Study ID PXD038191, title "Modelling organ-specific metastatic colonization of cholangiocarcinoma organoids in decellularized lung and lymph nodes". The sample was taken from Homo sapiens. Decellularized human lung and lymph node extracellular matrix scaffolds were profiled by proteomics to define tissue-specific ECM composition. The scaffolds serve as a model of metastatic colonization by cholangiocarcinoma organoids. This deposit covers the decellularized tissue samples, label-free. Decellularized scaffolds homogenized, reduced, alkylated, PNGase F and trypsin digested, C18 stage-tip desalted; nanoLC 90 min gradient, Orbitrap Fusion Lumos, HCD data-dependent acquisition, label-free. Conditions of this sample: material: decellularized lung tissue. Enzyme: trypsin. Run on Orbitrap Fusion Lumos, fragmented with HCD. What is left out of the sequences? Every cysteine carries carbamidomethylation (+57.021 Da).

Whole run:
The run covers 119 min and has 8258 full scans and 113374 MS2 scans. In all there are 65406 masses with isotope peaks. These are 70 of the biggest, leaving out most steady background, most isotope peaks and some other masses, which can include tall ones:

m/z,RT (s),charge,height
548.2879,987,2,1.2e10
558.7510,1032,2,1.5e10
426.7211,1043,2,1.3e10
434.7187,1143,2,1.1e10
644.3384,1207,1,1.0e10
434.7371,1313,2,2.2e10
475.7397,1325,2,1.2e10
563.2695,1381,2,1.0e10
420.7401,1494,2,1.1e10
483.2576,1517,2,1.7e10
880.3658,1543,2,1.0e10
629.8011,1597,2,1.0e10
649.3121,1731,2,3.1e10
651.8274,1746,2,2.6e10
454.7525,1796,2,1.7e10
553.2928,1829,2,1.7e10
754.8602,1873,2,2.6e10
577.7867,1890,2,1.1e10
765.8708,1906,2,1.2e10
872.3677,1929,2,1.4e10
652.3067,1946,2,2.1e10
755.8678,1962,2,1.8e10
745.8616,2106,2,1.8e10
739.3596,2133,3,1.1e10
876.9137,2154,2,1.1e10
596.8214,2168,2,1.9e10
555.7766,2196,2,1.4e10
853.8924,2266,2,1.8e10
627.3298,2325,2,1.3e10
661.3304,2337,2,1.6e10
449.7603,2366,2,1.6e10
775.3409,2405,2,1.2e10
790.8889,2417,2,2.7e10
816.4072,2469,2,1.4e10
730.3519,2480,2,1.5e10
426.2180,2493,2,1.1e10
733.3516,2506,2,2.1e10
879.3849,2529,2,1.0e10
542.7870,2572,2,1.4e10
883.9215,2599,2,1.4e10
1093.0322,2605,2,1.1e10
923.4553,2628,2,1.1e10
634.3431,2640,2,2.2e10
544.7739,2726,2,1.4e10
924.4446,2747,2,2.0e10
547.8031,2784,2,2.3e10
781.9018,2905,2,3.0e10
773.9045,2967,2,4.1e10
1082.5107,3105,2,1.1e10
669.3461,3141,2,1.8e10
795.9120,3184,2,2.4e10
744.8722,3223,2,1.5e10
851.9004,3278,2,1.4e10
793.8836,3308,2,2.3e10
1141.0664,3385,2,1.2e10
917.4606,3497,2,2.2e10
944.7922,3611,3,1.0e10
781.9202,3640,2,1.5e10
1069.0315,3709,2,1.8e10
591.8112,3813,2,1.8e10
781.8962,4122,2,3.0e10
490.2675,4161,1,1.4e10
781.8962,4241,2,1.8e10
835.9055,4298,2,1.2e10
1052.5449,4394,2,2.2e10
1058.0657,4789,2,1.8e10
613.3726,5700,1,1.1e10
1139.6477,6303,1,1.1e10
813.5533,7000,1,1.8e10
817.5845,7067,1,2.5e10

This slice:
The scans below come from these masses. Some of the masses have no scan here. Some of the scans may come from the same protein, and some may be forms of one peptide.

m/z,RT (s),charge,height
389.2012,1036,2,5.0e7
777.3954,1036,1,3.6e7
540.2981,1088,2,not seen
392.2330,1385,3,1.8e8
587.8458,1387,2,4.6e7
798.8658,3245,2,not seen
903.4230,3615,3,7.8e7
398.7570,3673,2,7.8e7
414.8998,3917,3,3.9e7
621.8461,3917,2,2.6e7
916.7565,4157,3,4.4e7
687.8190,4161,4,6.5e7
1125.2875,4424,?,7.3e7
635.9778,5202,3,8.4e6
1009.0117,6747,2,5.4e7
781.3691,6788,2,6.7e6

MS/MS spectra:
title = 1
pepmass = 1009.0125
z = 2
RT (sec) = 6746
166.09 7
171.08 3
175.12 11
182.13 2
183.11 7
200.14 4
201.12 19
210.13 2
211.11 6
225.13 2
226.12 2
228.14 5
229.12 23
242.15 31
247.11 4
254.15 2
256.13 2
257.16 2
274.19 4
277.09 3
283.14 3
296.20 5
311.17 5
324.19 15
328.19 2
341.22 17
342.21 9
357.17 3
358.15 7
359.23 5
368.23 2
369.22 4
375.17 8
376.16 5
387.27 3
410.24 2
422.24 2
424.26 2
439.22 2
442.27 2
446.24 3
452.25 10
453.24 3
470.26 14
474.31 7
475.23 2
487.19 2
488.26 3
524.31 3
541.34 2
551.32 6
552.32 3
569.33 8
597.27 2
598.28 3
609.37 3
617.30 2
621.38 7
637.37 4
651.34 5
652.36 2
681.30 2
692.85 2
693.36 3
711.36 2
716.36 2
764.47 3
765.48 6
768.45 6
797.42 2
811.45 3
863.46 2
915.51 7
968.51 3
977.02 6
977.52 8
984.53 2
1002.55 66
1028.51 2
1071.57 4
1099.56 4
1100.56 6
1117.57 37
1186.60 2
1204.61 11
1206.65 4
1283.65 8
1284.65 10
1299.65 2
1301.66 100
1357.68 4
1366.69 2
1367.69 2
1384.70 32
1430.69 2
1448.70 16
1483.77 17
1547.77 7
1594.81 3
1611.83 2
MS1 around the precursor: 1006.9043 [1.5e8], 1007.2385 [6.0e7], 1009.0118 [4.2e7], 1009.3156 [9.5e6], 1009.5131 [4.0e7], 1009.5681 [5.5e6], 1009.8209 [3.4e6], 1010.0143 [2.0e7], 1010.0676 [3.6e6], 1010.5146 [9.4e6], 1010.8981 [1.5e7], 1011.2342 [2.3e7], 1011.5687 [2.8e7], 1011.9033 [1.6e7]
Best candidate: EVLQVM[+15.9949]PSDSFFFSIVR
Match probability: 0.99
Fragment matches: 175.12: y1; 274.19: y2; 387.27: y3; 474.31: y4; 621.38: y5; 768.45: y6; 915.51: y7; 1002.55: y8; 1117.57: y9; 1204.61: y10; 1301.66: y11; 651.34: y11(2+); 1448.70: y12; 1547.77: y13; 229.12: b2; 342.21: b3; 470.26: b4; 569.33: b5; 716.36: b6; 257.16: y2-NH3; 984.53: y8-H2O; 1099.56: y9-H2O; 1186.60: y10-H2O; 1283.65: y11-H2O; 1384.70: y12-CH4SO; 1430.69: y12-H2O; 1483.77: y13-CH4SO; 1611.83: y14-CH4SO; 211.11: b2-H2O; 324.19: b3-H2O; 452.25: b4-H2O; 551.32: b5-H2O; 201.12: a2; 442.27: a4; 541.34: a5; 977.02: precursor-CH4SO(2+); 200.14: internal-QV-CO; 228.14: internal-QV; 242.15: internal-LQ; 247.11: internal-VM[+15.9949]; 341.22: internal-VLQ; 375.17: internal-QVM[+15.9949]; 488.26: internal-LQVM[+15.9949]; 681.30: internal-PSDSFF; 977.52: precursor-CH4SO(2+) M+1; 1100.56: y9-H2O M+1; 1284.65: y11-H2O M+1

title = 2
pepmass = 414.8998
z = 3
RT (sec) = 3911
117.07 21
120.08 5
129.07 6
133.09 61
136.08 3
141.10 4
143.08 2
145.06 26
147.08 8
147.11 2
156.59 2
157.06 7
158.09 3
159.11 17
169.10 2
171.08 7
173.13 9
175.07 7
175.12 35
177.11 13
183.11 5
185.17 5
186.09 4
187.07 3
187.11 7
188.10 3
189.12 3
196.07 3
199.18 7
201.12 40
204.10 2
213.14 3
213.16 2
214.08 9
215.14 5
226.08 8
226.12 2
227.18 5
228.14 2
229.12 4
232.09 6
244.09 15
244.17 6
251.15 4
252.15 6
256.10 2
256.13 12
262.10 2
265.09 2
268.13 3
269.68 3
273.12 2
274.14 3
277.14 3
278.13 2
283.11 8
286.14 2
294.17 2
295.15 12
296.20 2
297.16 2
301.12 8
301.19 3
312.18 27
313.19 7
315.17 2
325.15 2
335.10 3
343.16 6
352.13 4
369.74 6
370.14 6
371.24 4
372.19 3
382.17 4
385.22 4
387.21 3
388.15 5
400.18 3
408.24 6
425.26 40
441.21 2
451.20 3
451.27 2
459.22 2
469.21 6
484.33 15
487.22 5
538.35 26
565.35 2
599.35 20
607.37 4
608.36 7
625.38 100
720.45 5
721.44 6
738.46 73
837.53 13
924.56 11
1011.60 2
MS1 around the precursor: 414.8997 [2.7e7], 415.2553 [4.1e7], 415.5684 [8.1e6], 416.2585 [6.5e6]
Best candidate: SGSSSVLSLLHR
Match probability: 0.99
Fragment matches: 175.12: y1; 312.18: y2; 156.59: y2(2+); 425.26: y3; 213.14: y3(2+); 538.35: y4; 269.68: y4(2+); 625.38: y5; 313.19: y5(2+); 738.46: y6; 369.74: y6(2+); 837.53: y7; 924.56: y8; 1011.60: y9; 145.06: b2; 232.09: b3; 158.09: y1-NH3; 294.17: y2-H2O; 295.15: y2-NH3; 408.24: y3-NH3; 607.37: y5-H2O; 608.36: y5-NH3; 720.45: y6-H2O; 721.44: y6-NH3; 214.08: b3-H2O; 301.12: b4-H2O; 388.15: b5-H2O; 487.22: b6-H2O; 117.07: a2; 204.10: a3; 147.08: internal-SS-CO; 157.06: internal-SS-H2O; 159.11: internal-SV-CO; 169.10: internal-SV-H2O; 173.13: internal-LS-CO; 175.07: internal-SS; 183.11: internal-LS-H2O; 185.17: internal-VL-CO; 187.11: internal-SV; 199.18: internal-LL-CO; 201.12: internal-LS; 213.16: internal-VL; 227.18: internal-LL; 244.09: internal-SSS-H2O; 251.15: internal-LH; 256.13: internal-SSV-H2O; 262.10: internal-SSS; 274.14: internal-SSV; 451.27: internal-SLLH

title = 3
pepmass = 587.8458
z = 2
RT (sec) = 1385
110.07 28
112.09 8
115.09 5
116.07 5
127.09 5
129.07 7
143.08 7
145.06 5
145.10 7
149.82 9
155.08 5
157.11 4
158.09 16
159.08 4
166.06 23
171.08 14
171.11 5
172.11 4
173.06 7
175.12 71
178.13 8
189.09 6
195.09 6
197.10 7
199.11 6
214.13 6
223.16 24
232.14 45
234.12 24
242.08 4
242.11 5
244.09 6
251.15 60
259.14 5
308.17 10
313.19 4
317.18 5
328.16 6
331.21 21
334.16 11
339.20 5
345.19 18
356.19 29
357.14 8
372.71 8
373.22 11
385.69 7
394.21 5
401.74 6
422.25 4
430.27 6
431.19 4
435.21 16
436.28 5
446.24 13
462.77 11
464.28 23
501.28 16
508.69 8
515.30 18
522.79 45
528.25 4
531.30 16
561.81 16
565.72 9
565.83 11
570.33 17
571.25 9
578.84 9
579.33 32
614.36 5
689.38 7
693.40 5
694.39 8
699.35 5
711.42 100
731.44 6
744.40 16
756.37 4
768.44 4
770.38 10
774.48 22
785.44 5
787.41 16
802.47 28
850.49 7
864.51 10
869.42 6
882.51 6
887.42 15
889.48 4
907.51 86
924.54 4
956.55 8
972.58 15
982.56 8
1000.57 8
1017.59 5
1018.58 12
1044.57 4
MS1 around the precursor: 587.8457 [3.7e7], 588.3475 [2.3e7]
Best candidate: LHGRPLGAPTR
Match probability: 0.99
Fragment matches: 175.12: y1; 373.22: y3; 501.28: y5; 614.36: y6; 711.42: y7; 924.54: y9; 462.77: y9(2+); 531.30: y10(2+); 251.15: b2; 308.17: b3; 464.28: b4; 731.44: b7; 802.47: b8; 401.74: b8(2+); 1000.57: b10; 157.11: y1-H2O; 158.09: y1-NH3; 259.14: y2-NH3; 356.19: y3-NH3; 693.40: y7-H2O; 694.39: y7-NH3; 850.49: y8-NH3; 907.51: y9-NH3; 1044.57: y10-NH3; 522.79: y10-NH3(2+); 785.44: b8-NH3; 982.56: b10-H2O; 223.16: a2; 436.28: a4; 774.48: a8; 972.58: a10; 578.84: precursor-H2O(2+); 579.33: precursor-NH3(2+); 129.07: internal-GA; 171.11: internal-LG; 195.09: internal-HG; 199.11: internal-PT; 214.13: internal-GR; 339.20: internal-PLGA; 110.07: imm. H; 112.09: imm. R-NH3

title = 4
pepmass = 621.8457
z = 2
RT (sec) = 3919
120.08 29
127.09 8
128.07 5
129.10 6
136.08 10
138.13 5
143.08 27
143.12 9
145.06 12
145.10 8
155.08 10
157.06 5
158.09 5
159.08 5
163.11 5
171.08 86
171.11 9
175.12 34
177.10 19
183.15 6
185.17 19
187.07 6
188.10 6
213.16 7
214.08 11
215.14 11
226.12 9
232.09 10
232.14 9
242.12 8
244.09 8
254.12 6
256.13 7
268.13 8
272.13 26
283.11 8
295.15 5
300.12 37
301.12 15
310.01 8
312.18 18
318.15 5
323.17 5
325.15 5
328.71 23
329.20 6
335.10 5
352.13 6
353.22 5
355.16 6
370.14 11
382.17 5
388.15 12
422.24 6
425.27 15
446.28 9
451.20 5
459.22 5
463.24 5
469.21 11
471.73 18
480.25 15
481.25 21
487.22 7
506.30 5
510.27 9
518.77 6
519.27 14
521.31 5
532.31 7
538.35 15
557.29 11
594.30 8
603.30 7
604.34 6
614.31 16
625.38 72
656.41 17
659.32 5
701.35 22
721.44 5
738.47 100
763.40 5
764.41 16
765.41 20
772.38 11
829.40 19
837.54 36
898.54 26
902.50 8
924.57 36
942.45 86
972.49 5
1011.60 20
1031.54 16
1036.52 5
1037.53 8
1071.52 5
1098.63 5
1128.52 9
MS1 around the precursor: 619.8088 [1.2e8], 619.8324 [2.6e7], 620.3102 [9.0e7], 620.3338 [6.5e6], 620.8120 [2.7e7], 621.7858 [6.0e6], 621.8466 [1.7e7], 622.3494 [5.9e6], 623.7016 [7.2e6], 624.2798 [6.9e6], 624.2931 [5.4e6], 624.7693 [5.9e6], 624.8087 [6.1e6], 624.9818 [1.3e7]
The same neutral mass as scan 2, at another charge and at about the same time. The peaks in common include that scan's y2, y3, y4, y5, y6, y7, y8 and y9.
Best candidate: SGSSSVLSLLHR
Match probability: 0.99
Fragment matches: 175.12: y1; 312.18: y2; 425.27: y3; 538.35: y4; 625.38: y5; 738.47: y6; 837.54: y7; 924.57: y8; 1011.60: y9; 506.30: y9(2+); 1098.63: y10; 145.06: b2; 232.09: b3; 158.09: y1-NH3; 295.15: y2-NH3; 721.44: y6-NH3; 214.08: b3-H2O; 301.12: b4-H2O; 388.15: b5-H2O; 487.22: b6-H2O

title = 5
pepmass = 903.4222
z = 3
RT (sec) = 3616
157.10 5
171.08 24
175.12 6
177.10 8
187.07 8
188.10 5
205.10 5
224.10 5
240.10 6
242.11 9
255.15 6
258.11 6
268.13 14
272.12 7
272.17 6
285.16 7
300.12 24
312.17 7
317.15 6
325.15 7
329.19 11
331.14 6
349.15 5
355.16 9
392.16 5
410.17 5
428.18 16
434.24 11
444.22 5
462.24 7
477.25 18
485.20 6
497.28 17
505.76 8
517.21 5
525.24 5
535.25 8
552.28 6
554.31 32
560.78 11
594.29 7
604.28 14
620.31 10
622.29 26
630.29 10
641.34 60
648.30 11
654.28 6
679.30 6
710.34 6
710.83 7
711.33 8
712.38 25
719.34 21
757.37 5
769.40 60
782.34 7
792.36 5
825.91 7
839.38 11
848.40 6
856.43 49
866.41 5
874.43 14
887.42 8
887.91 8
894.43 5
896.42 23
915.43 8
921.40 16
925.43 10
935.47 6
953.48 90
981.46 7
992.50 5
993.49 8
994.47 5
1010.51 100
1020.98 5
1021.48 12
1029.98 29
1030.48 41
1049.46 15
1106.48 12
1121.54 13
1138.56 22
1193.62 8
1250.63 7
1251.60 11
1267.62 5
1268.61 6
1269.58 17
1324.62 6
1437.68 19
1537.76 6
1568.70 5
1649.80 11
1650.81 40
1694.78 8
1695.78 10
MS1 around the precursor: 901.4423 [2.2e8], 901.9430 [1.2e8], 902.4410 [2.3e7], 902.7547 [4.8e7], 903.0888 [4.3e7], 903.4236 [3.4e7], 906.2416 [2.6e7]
Best candidate: unidentified

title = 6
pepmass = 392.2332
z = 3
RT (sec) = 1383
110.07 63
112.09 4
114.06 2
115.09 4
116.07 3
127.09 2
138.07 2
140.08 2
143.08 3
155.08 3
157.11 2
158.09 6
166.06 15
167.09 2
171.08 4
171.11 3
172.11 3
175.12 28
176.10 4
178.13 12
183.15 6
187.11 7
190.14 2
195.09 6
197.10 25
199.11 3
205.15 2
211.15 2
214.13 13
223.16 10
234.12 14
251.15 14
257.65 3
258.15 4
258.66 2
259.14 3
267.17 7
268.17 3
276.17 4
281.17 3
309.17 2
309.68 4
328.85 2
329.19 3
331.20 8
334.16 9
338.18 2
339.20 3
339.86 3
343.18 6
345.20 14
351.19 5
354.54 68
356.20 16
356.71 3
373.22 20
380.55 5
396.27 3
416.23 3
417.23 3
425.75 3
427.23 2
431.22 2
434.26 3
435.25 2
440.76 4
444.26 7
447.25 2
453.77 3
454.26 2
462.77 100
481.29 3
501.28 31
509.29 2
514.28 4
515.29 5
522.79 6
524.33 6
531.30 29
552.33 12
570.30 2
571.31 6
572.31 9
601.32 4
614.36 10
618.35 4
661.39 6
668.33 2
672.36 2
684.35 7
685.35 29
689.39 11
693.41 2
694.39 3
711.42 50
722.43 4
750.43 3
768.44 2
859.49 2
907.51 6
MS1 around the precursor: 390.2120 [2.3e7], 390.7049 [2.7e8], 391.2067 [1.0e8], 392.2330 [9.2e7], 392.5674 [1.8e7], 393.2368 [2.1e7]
The same neutral mass as scan 3, at another charge and at about the same time. Shared peaks include that scan's b2, y1, y3, y5, y6, y7, y9(2+) and y10(2+).
Best candidate: LHGRPLGAPTR
Match probability: 0.99
Fragment matches: 175.12: y1; 276.17: y2; 373.22: y3; 187.11: y3(2+); 444.26: y4; 501.28: y5; 614.36: y6; 711.42: y7; 434.26: y8(2+); 462.77: y9(2+); 531.30: y10(2+); 354.54: y10(3+); 251.15: b2; 281.17: b5(2+); 157.11: y1-H2O; 158.09: y1-NH3; 259.14: y2-NH3; 356.20: y3-NH3; 427.23: y4-NH3; 693.41: y7-H2O; 694.39: y7-NH3; 425.75: y8-NH3(2+); 907.51: y9-NH3; 453.77: y9-H2O(2+); 454.26: y9-NH3(2+); 522.79: y10-NH3(2+); 447.25: b4-NH3; 223.16: a2; 167.09: internal-HG-CO; 171.11: internal-LG; 183.15: internal-PL-CO; 195.09: internal-HG; 199.11: internal-PT; 211.15: internal-PL; 214.13: internal-GR; 268.17: internal-PLG; 339.20: internal-PLGA; 351.19: internal-HGR; 110.07: imm. H; 112.09: imm. R-NH3

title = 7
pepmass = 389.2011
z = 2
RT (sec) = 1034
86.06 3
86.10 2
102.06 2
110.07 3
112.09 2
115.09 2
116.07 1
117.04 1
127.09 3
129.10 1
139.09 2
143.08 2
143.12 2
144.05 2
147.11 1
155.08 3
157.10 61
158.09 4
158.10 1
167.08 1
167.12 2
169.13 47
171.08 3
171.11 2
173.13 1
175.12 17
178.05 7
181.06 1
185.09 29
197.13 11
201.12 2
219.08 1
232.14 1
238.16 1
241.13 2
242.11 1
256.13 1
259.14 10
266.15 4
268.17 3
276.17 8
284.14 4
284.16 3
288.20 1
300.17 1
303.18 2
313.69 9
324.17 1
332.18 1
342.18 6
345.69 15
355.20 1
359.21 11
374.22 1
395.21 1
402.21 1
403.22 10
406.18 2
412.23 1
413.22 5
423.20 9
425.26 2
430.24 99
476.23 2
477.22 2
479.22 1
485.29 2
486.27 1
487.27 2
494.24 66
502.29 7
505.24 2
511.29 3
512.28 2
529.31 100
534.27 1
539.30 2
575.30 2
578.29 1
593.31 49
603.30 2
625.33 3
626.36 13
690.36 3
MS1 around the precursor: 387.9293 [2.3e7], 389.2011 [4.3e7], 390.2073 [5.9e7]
Best candidate: SPVAM[+15.9949]TR
Match probability: 0.99
Fragment matches: 175.12: y1; 276.17: y2; 423.20: y3; 494.24: y4; 593.31: y5; 690.36: y6; 345.69: y6(2+); 185.09: b2; 284.16: b3; 355.20: b4; 158.09: y1-NH3; 259.14: y2-NH3; 359.21: y3-CH4SO; 406.18: y3-NH3; 430.24: y4-CH4SO; 476.23: y4-H2O; 477.22: y4-NH3; 529.31: y5-CH4SO; 575.30: y5-H2O; 626.36: y6-CH4SO; 313.69: y6-CH4SO(2+); 167.08: b2-H2O; 266.15: b3-H2O; 157.10: a2; 143.12: internal-VA-CO; 169.13: internal-PV-CO; 171.11: internal-VA; 197.13: internal-PV; 219.08: internal-AM[+15.9949]; 268.17: internal-PVA; 112.09: imm. R-NH3; 158.10: a2 M+1

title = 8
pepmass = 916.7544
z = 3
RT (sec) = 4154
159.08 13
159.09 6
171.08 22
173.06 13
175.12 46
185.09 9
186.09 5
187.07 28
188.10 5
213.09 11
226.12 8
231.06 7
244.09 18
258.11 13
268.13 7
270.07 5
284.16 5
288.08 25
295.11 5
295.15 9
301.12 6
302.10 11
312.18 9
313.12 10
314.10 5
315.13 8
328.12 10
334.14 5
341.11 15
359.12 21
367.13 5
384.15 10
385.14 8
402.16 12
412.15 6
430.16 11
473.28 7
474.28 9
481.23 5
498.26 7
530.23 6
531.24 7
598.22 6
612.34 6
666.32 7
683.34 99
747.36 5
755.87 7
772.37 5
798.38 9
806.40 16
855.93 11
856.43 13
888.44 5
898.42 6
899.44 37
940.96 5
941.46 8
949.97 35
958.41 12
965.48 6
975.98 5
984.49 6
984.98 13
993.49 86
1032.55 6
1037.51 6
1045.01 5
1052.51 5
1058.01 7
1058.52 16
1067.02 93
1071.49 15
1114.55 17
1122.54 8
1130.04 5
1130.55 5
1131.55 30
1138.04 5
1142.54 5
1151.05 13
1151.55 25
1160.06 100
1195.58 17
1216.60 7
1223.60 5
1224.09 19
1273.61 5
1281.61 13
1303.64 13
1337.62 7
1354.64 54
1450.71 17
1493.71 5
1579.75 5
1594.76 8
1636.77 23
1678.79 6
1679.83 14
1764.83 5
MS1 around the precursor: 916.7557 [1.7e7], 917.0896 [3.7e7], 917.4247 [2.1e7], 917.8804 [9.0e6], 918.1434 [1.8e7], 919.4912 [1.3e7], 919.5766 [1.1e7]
Best candidate: ADDGAGEFSTSVTRPSVLCDGQWHR
Match probability: 0.99
Fragment matches: 175.12: y1; 312.18: y2; 498.26: y3; 683.34: y5; 958.41: y7; 1071.49: y8; 1354.64: y11; 755.87: y12(2+); 806.40: y13(2+); 855.93: y14(2+); 899.44: y15(2+); 949.97: y16(2+); 993.49: y17(2+); 1067.02: y18(2+); 1131.55: y19(2+); 1160.06: y20(2+); 1195.58: y21(2+); 1224.09: y22(2+); 1281.61: y23(2+); 187.07: b2; 302.10: b3; 359.12: b4; 430.16: b5; 295.15: y2-NH3; 481.23: y3-NH3; 666.32: y5-NH3; 1337.62: y11-NH3; 1493.71: y12-NH3; 747.36: y12-NH3(2+); 1594.76: y13-NH3; 940.96: y16-H2O(2+); 941.46: y16-NH3(2+); 984.49: y17-H2O(2+); 984.98: y17-NH3(2+); 1058.01: y18-H2O(2+); 1058.52: y18-NH3(2+); 1122.54: y19-H2O(2+); 1151.05: y20-H2O(2+); 1151.55: y20-NH3(2+); 341.11: b4-H2O; 412.15: b5-H2O; 598.22: b7-H2O; 159.08: a2; 402.16: a5; 173.06: internal-DG; 185.09: internal-PS; 186.09: internal-GQ; 231.06: internal-DD; 244.09: internal-DGA; 258.11: internal-AGE; 284.16: internal-PSV; 288.08: internal-DDG; 301.12: internal-DGQ; 315.13: internal-GAGE; 334.14: internal-GEF; 159.09: imm. W; 856.43: y14(2+) M+1

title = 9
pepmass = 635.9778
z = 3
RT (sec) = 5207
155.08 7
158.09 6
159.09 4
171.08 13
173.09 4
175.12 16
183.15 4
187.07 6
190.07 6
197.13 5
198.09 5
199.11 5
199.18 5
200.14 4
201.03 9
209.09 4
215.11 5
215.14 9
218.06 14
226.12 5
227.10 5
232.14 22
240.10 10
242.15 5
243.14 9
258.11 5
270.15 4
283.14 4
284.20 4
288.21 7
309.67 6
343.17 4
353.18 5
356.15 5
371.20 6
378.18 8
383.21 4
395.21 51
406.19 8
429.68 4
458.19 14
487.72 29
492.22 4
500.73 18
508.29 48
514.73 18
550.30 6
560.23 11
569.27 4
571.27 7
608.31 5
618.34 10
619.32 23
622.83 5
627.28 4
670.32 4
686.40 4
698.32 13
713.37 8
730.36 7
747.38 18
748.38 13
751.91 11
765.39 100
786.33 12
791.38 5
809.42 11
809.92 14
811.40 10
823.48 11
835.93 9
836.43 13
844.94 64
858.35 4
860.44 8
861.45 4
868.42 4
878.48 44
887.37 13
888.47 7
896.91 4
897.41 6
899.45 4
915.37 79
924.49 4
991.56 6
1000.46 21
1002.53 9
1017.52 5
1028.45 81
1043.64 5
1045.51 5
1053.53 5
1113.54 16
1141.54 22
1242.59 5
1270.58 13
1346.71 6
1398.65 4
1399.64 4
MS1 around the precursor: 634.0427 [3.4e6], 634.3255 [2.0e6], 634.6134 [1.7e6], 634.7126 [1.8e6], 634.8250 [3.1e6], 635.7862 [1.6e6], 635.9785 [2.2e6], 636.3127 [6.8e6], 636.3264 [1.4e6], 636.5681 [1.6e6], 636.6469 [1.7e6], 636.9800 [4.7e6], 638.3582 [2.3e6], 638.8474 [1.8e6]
Best candidate: GCADRPEELLEQLYGR
Match probability: 0.99
Fragment matches: 175.12: y1; 232.14: y2; 395.21: y3; 508.29: y4; 765.39: y6; 878.48: y7; 991.56: y8; 1346.71: y11; 751.91: y12(2+); 809.42: y13(2+); 844.94: y14(2+); 218.06: b2; 560.23: b5; 786.33: b7; 915.37: b8; 458.19: b8(2+); 1028.45: b9; 514.73: b9(2+); 1141.54: b10; 571.27: b10(2+); 1270.58: b11; 1398.65: b12; 158.09: y1-NH3; 215.11: y2-NH3; 378.18: y3-NH3; 619.32: y5-NH3; 747.38: y6-H2O; 861.45: y7-NH3; 835.93: y14-H2O(2+); 836.43: y14-NH3(2+); 627.28: b11-NH3(2+); 190.07: a2; 887.37: a8; 1000.46: a9; 1113.54: a10; 1242.59: a11; 187.07: internal-AD; 199.11: internal-PE-CO; 209.09: internal-PE-H2O; 215.14: internal-EL-CO; 227.10: internal-PE; 240.10: internal-EQ-H2O; 242.15: internal-QL; 243.14: internal-EL; 258.11: internal-EQ; 343.17: internal-ADR; 353.18: internal-LEQ-H2O; 356.15: internal-PEE; 371.20: internal-LEQ; 383.21: internal-RPE; 809.92: y13(2+) M+1; 1399.64: b12 M+1

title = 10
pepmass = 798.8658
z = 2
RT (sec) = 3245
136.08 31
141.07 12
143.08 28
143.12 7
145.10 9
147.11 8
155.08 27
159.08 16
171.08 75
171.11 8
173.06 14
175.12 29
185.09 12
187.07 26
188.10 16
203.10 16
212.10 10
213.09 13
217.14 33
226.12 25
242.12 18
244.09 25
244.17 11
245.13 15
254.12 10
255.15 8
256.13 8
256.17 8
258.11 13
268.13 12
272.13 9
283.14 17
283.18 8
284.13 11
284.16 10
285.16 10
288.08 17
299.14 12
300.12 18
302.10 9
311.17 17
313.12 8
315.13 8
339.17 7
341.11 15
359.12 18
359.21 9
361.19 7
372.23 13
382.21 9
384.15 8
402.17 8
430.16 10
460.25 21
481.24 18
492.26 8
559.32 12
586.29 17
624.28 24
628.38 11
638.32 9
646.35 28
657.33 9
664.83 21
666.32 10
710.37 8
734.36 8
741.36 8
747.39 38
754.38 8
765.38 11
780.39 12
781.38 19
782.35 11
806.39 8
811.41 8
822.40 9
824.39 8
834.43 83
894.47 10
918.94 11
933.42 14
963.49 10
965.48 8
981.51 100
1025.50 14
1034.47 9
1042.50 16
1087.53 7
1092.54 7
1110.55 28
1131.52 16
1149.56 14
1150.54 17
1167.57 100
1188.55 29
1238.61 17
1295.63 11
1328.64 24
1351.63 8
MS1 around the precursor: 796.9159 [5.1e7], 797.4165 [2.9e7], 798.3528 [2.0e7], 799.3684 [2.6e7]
Compared with scan 8, the neutral mass is about 1151.52 Da lighter. The peaks in common include that scan's b2, b3, b4 and b5.
Best candidate: ADDGAGEFSTSVTRPS
Match probability: 0.99
Fragment matches: 203.10: y2; 359.21: y3; 460.25: y4; 559.32: y5; 646.35: y6; 834.43: y8; 981.51: y9; 1110.55: y10; 1167.57: y11; 1238.61: y12; 1295.63: y13; 187.07: b2; 302.10: b3; 359.12: b4; 430.16: b5; 185.09: y2-H2O; 963.49: y9-H2O; 1092.54: y10-H2O; 1149.56: y11-H2O; 1150.54: y11-NH3; 341.11: b4-H2O; 159.08: a2; 402.17: a5; 244.09: internal-DGA; 258.11: internal-AGE; 288.08: internal-DDG; 315.13: internal-GAGE

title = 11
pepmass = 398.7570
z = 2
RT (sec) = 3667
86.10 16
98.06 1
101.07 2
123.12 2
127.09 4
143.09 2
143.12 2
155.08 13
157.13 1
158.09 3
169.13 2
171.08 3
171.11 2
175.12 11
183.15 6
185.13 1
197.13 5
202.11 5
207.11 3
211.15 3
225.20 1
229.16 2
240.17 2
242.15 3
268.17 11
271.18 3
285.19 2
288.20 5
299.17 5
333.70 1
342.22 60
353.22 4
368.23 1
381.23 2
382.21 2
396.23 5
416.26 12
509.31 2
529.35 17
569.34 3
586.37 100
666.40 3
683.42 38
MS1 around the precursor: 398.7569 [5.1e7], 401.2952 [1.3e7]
Best candidate: LPGLQLR
Match probability: 0.99
Fragment matches: 175.12: y1; 288.20: y2; 416.26: y3; 529.35: y4; 586.37: y5; 683.42: y6; 342.22: y6(2+); 211.15: b2; 268.17: b3; 509.31: b5; 158.09: y1-NH3; 271.18: y2-NH3; 569.34: y5-NH3; 666.40: y6-NH3; 333.70: y6-NH3(2+); 183.15: a2; 240.17: a3; 127.09: internal-PG-CO; 143.12: internal-GL-CO; 155.08: internal-PG; 171.11: internal-GL; 242.15: internal-LQ; 299.17: internal-GLQ; 396.23: internal-PGLQ; 86.10: imm. L/I; 101.07: imm. Q

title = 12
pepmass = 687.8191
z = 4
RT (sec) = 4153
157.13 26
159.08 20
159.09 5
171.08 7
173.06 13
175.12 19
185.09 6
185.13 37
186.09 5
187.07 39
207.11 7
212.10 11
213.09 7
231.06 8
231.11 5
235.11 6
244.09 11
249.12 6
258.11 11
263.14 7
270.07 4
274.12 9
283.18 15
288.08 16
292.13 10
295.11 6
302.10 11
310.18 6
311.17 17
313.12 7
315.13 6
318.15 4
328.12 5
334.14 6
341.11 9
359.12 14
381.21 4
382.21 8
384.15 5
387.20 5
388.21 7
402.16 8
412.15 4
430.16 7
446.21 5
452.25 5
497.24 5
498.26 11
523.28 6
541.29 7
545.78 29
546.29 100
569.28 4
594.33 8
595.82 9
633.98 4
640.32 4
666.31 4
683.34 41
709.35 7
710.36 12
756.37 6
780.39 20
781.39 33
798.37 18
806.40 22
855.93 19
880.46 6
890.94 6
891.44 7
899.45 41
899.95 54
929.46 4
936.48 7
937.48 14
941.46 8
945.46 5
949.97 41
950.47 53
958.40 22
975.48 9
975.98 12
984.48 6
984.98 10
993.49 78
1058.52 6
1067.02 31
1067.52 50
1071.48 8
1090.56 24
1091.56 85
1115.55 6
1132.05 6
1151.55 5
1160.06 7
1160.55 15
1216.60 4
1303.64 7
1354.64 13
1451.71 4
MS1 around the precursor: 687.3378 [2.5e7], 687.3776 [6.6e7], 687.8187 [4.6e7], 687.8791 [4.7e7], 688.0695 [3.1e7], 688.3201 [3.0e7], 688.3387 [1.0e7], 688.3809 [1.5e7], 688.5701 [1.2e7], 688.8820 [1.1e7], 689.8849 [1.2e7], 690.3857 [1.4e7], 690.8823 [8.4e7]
Same neutral mass as scan 8, in a different charge state and at about the same time. Recurring here: scan 8's y11, y13(2+), y14(2+), y15(2+), y16(2+), y17(2+), y18(2+) and y20(2+).
Best candidate: ADDGAGEFSTSVTRPSVLCDGQWHR
Match probability: 0.99
Fragment matches: 175.12: y1; 498.26: y3; 683.34: y5; 798.37: y6; 958.40: y7; 1071.48: y8; 1354.64: y11; 806.40: y13(2+); 855.93: y14(2+); 899.45: y15(2+); 949.97: y16(2+); 993.49: y17(2+); 1067.02: y18(2+); 1160.06: y20(2+); 187.07: b2; 302.10: b3; 359.12: b4; 430.16: b5; 666.31: y5-NH3; 890.94: y15-NH3(2+); 941.46: y16-NH3(2+); 984.48: y17-H2O(2+); 984.98: y17-NH3(2+); 1058.52: y18-NH3(2+); 1151.55: y20-NH3(2+); 341.11: b4-H2O; 412.15: b5-H2O; 159.08: a2; 402.16: a5; 186.09: internal-GAG; 244.09: internal-DGA; 258.11: internal-AGE; 288.08: internal-DDG; 315.13: internal-GAGE; 334.14: internal-GEF; 159.09: imm. W; 891.44: y15-NH3(2+) M+1; 899.95: y15(2+) M+1; 950.47: y16(2+) M+1; 1067.52: y18(2+) M+1; 1160.55: y20(2+) M+1

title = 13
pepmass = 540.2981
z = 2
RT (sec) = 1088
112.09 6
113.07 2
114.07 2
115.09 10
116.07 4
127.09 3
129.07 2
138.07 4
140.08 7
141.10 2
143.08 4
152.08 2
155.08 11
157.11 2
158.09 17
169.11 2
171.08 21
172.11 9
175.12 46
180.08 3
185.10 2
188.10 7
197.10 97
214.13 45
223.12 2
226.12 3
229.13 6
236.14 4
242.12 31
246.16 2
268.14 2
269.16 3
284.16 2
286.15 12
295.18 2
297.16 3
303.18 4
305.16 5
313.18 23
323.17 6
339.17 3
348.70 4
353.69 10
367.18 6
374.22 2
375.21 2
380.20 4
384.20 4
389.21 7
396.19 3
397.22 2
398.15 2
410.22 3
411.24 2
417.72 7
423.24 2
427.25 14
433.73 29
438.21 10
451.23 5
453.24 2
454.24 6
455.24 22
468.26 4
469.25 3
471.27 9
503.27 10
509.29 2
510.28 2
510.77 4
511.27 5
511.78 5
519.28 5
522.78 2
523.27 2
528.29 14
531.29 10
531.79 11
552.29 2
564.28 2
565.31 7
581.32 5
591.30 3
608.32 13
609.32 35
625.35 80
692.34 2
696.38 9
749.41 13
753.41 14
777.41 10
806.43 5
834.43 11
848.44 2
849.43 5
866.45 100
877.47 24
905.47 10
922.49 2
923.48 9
Best candidate: RGFYRPGAR
Match probability: 0.80
Fragment matches: 175.12: y1; 246.16: y2; 303.18: y3; 866.45: y7; 433.73: y7(2+); 923.48: y8; 214.13: b2; 777.41: b6; 389.21: b6(2+); 834.43: b7; 417.72: b7(2+); 905.47: b8; 453.24: b8(2+); 158.09: y1-NH3; 229.13: y2-NH3; 286.15: y3-NH3; 849.43: y7-NH3; 197.10: b2-NH3; 380.20: b6-H2O(2+); 749.41: a6; 806.43: a7; 877.47: a8; 531.29: precursor-H2O(2+); 531.79: precursor-NH3(2+); 564.28: internal-FYRP

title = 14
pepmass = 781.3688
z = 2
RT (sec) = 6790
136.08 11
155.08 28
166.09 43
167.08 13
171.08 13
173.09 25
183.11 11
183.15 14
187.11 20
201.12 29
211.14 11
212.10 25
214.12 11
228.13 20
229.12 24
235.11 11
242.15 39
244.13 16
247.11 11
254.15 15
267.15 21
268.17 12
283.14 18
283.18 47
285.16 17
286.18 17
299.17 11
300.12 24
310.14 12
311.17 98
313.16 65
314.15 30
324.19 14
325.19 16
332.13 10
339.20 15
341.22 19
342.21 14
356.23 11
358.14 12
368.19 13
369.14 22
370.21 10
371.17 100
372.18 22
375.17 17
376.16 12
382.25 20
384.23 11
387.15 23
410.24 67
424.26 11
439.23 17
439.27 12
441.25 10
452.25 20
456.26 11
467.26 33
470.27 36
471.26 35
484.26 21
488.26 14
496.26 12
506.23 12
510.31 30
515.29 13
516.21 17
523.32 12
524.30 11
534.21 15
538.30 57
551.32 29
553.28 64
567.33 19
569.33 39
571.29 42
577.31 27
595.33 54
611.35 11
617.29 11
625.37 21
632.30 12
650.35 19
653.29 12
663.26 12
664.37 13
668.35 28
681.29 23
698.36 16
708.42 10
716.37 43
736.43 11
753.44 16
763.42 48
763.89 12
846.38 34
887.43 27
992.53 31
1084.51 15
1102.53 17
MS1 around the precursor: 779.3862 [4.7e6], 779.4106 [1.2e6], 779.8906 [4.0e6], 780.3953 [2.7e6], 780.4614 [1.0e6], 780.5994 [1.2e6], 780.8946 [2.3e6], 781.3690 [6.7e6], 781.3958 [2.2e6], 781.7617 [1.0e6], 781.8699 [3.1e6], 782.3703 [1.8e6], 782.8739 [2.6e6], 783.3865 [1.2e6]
Relative to scan 1, this peptide measures about 455.29 Da lighter. Shared peaks include scan 1's b2, b3, b4, b5 and b6. Moved by the same mass: scan 1's y5 to 166.09 (y1 here), y6 to 313.16 (y2 here), y11 to 846.38 (y7 here).
Best candidate: EVLQVM[+15.9949]PSDSFFF
Match probability: 0.99
Fragment matches: 166.09: y1; 313.16: y2; 846.38: y7; 229.12: b2; 342.21: b3; 470.27: b4; 569.33: b5; 716.37: b6; 1102.53: b10; 324.19: b3-H2O; 452.25: b4-H2O; 551.32: b5-H2O; 698.36: b6-H2O; 1084.51: b10-H2O; 201.12: a2

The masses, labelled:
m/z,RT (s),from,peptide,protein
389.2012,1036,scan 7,SPVAM[+15.9949]TR,LAMA5
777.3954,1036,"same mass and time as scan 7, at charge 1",SPVAM[+15.9949]TR,LAMA5
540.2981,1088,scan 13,RGFYRPGAR (uncertain),"GAL3ST4, if the peptide is right"
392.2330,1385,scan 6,LHGRPLGAPTR,LAMA5
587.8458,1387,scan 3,LHGRPLGAPTR,LAMA5
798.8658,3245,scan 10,ADDGAGEFSTSVTRPS,LAMA5
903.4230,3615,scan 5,unknown,-
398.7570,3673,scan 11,LPGLQLR,GAL3ST4
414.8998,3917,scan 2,SGSSSVLSLLHR,GAL3ST4
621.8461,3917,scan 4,SGSSSVLSLLHR,GAL3ST4
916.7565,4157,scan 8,ADDGAGEFSTSVTRPSVLCDGQWHR,LAMA5
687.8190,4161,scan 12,ADDGAGEFSTSVTRPSVLCDGQWHR,LAMA5
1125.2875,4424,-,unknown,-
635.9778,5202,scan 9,GCADRPEELLEQLYGR,IL17D
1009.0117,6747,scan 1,EVLQVM[+15.9949]PSDSFFFSIVR,GAL3ST4
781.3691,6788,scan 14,EVLQVM[+15.9949]PSDSFFF,GAL3ST4

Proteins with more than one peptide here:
- Scans 1, 2, 4, 11 and 14: 4 peptides of Galactose-3-O-sulfotransferase 4 (GAL3ST4, Q96RP7). These scans cover residues 43-49, 77-88 and 143-159 of its 486 residues. Scan 13 may belong here too.
- Scans 3, 6, 7, 8, 10 and 12: 4 peptides of Laminin subunit alpha-5 (LAMA5, O15230). These scans cover residues 3496-3506, 3583-3607 and 3673-3679 of its 3695 residues.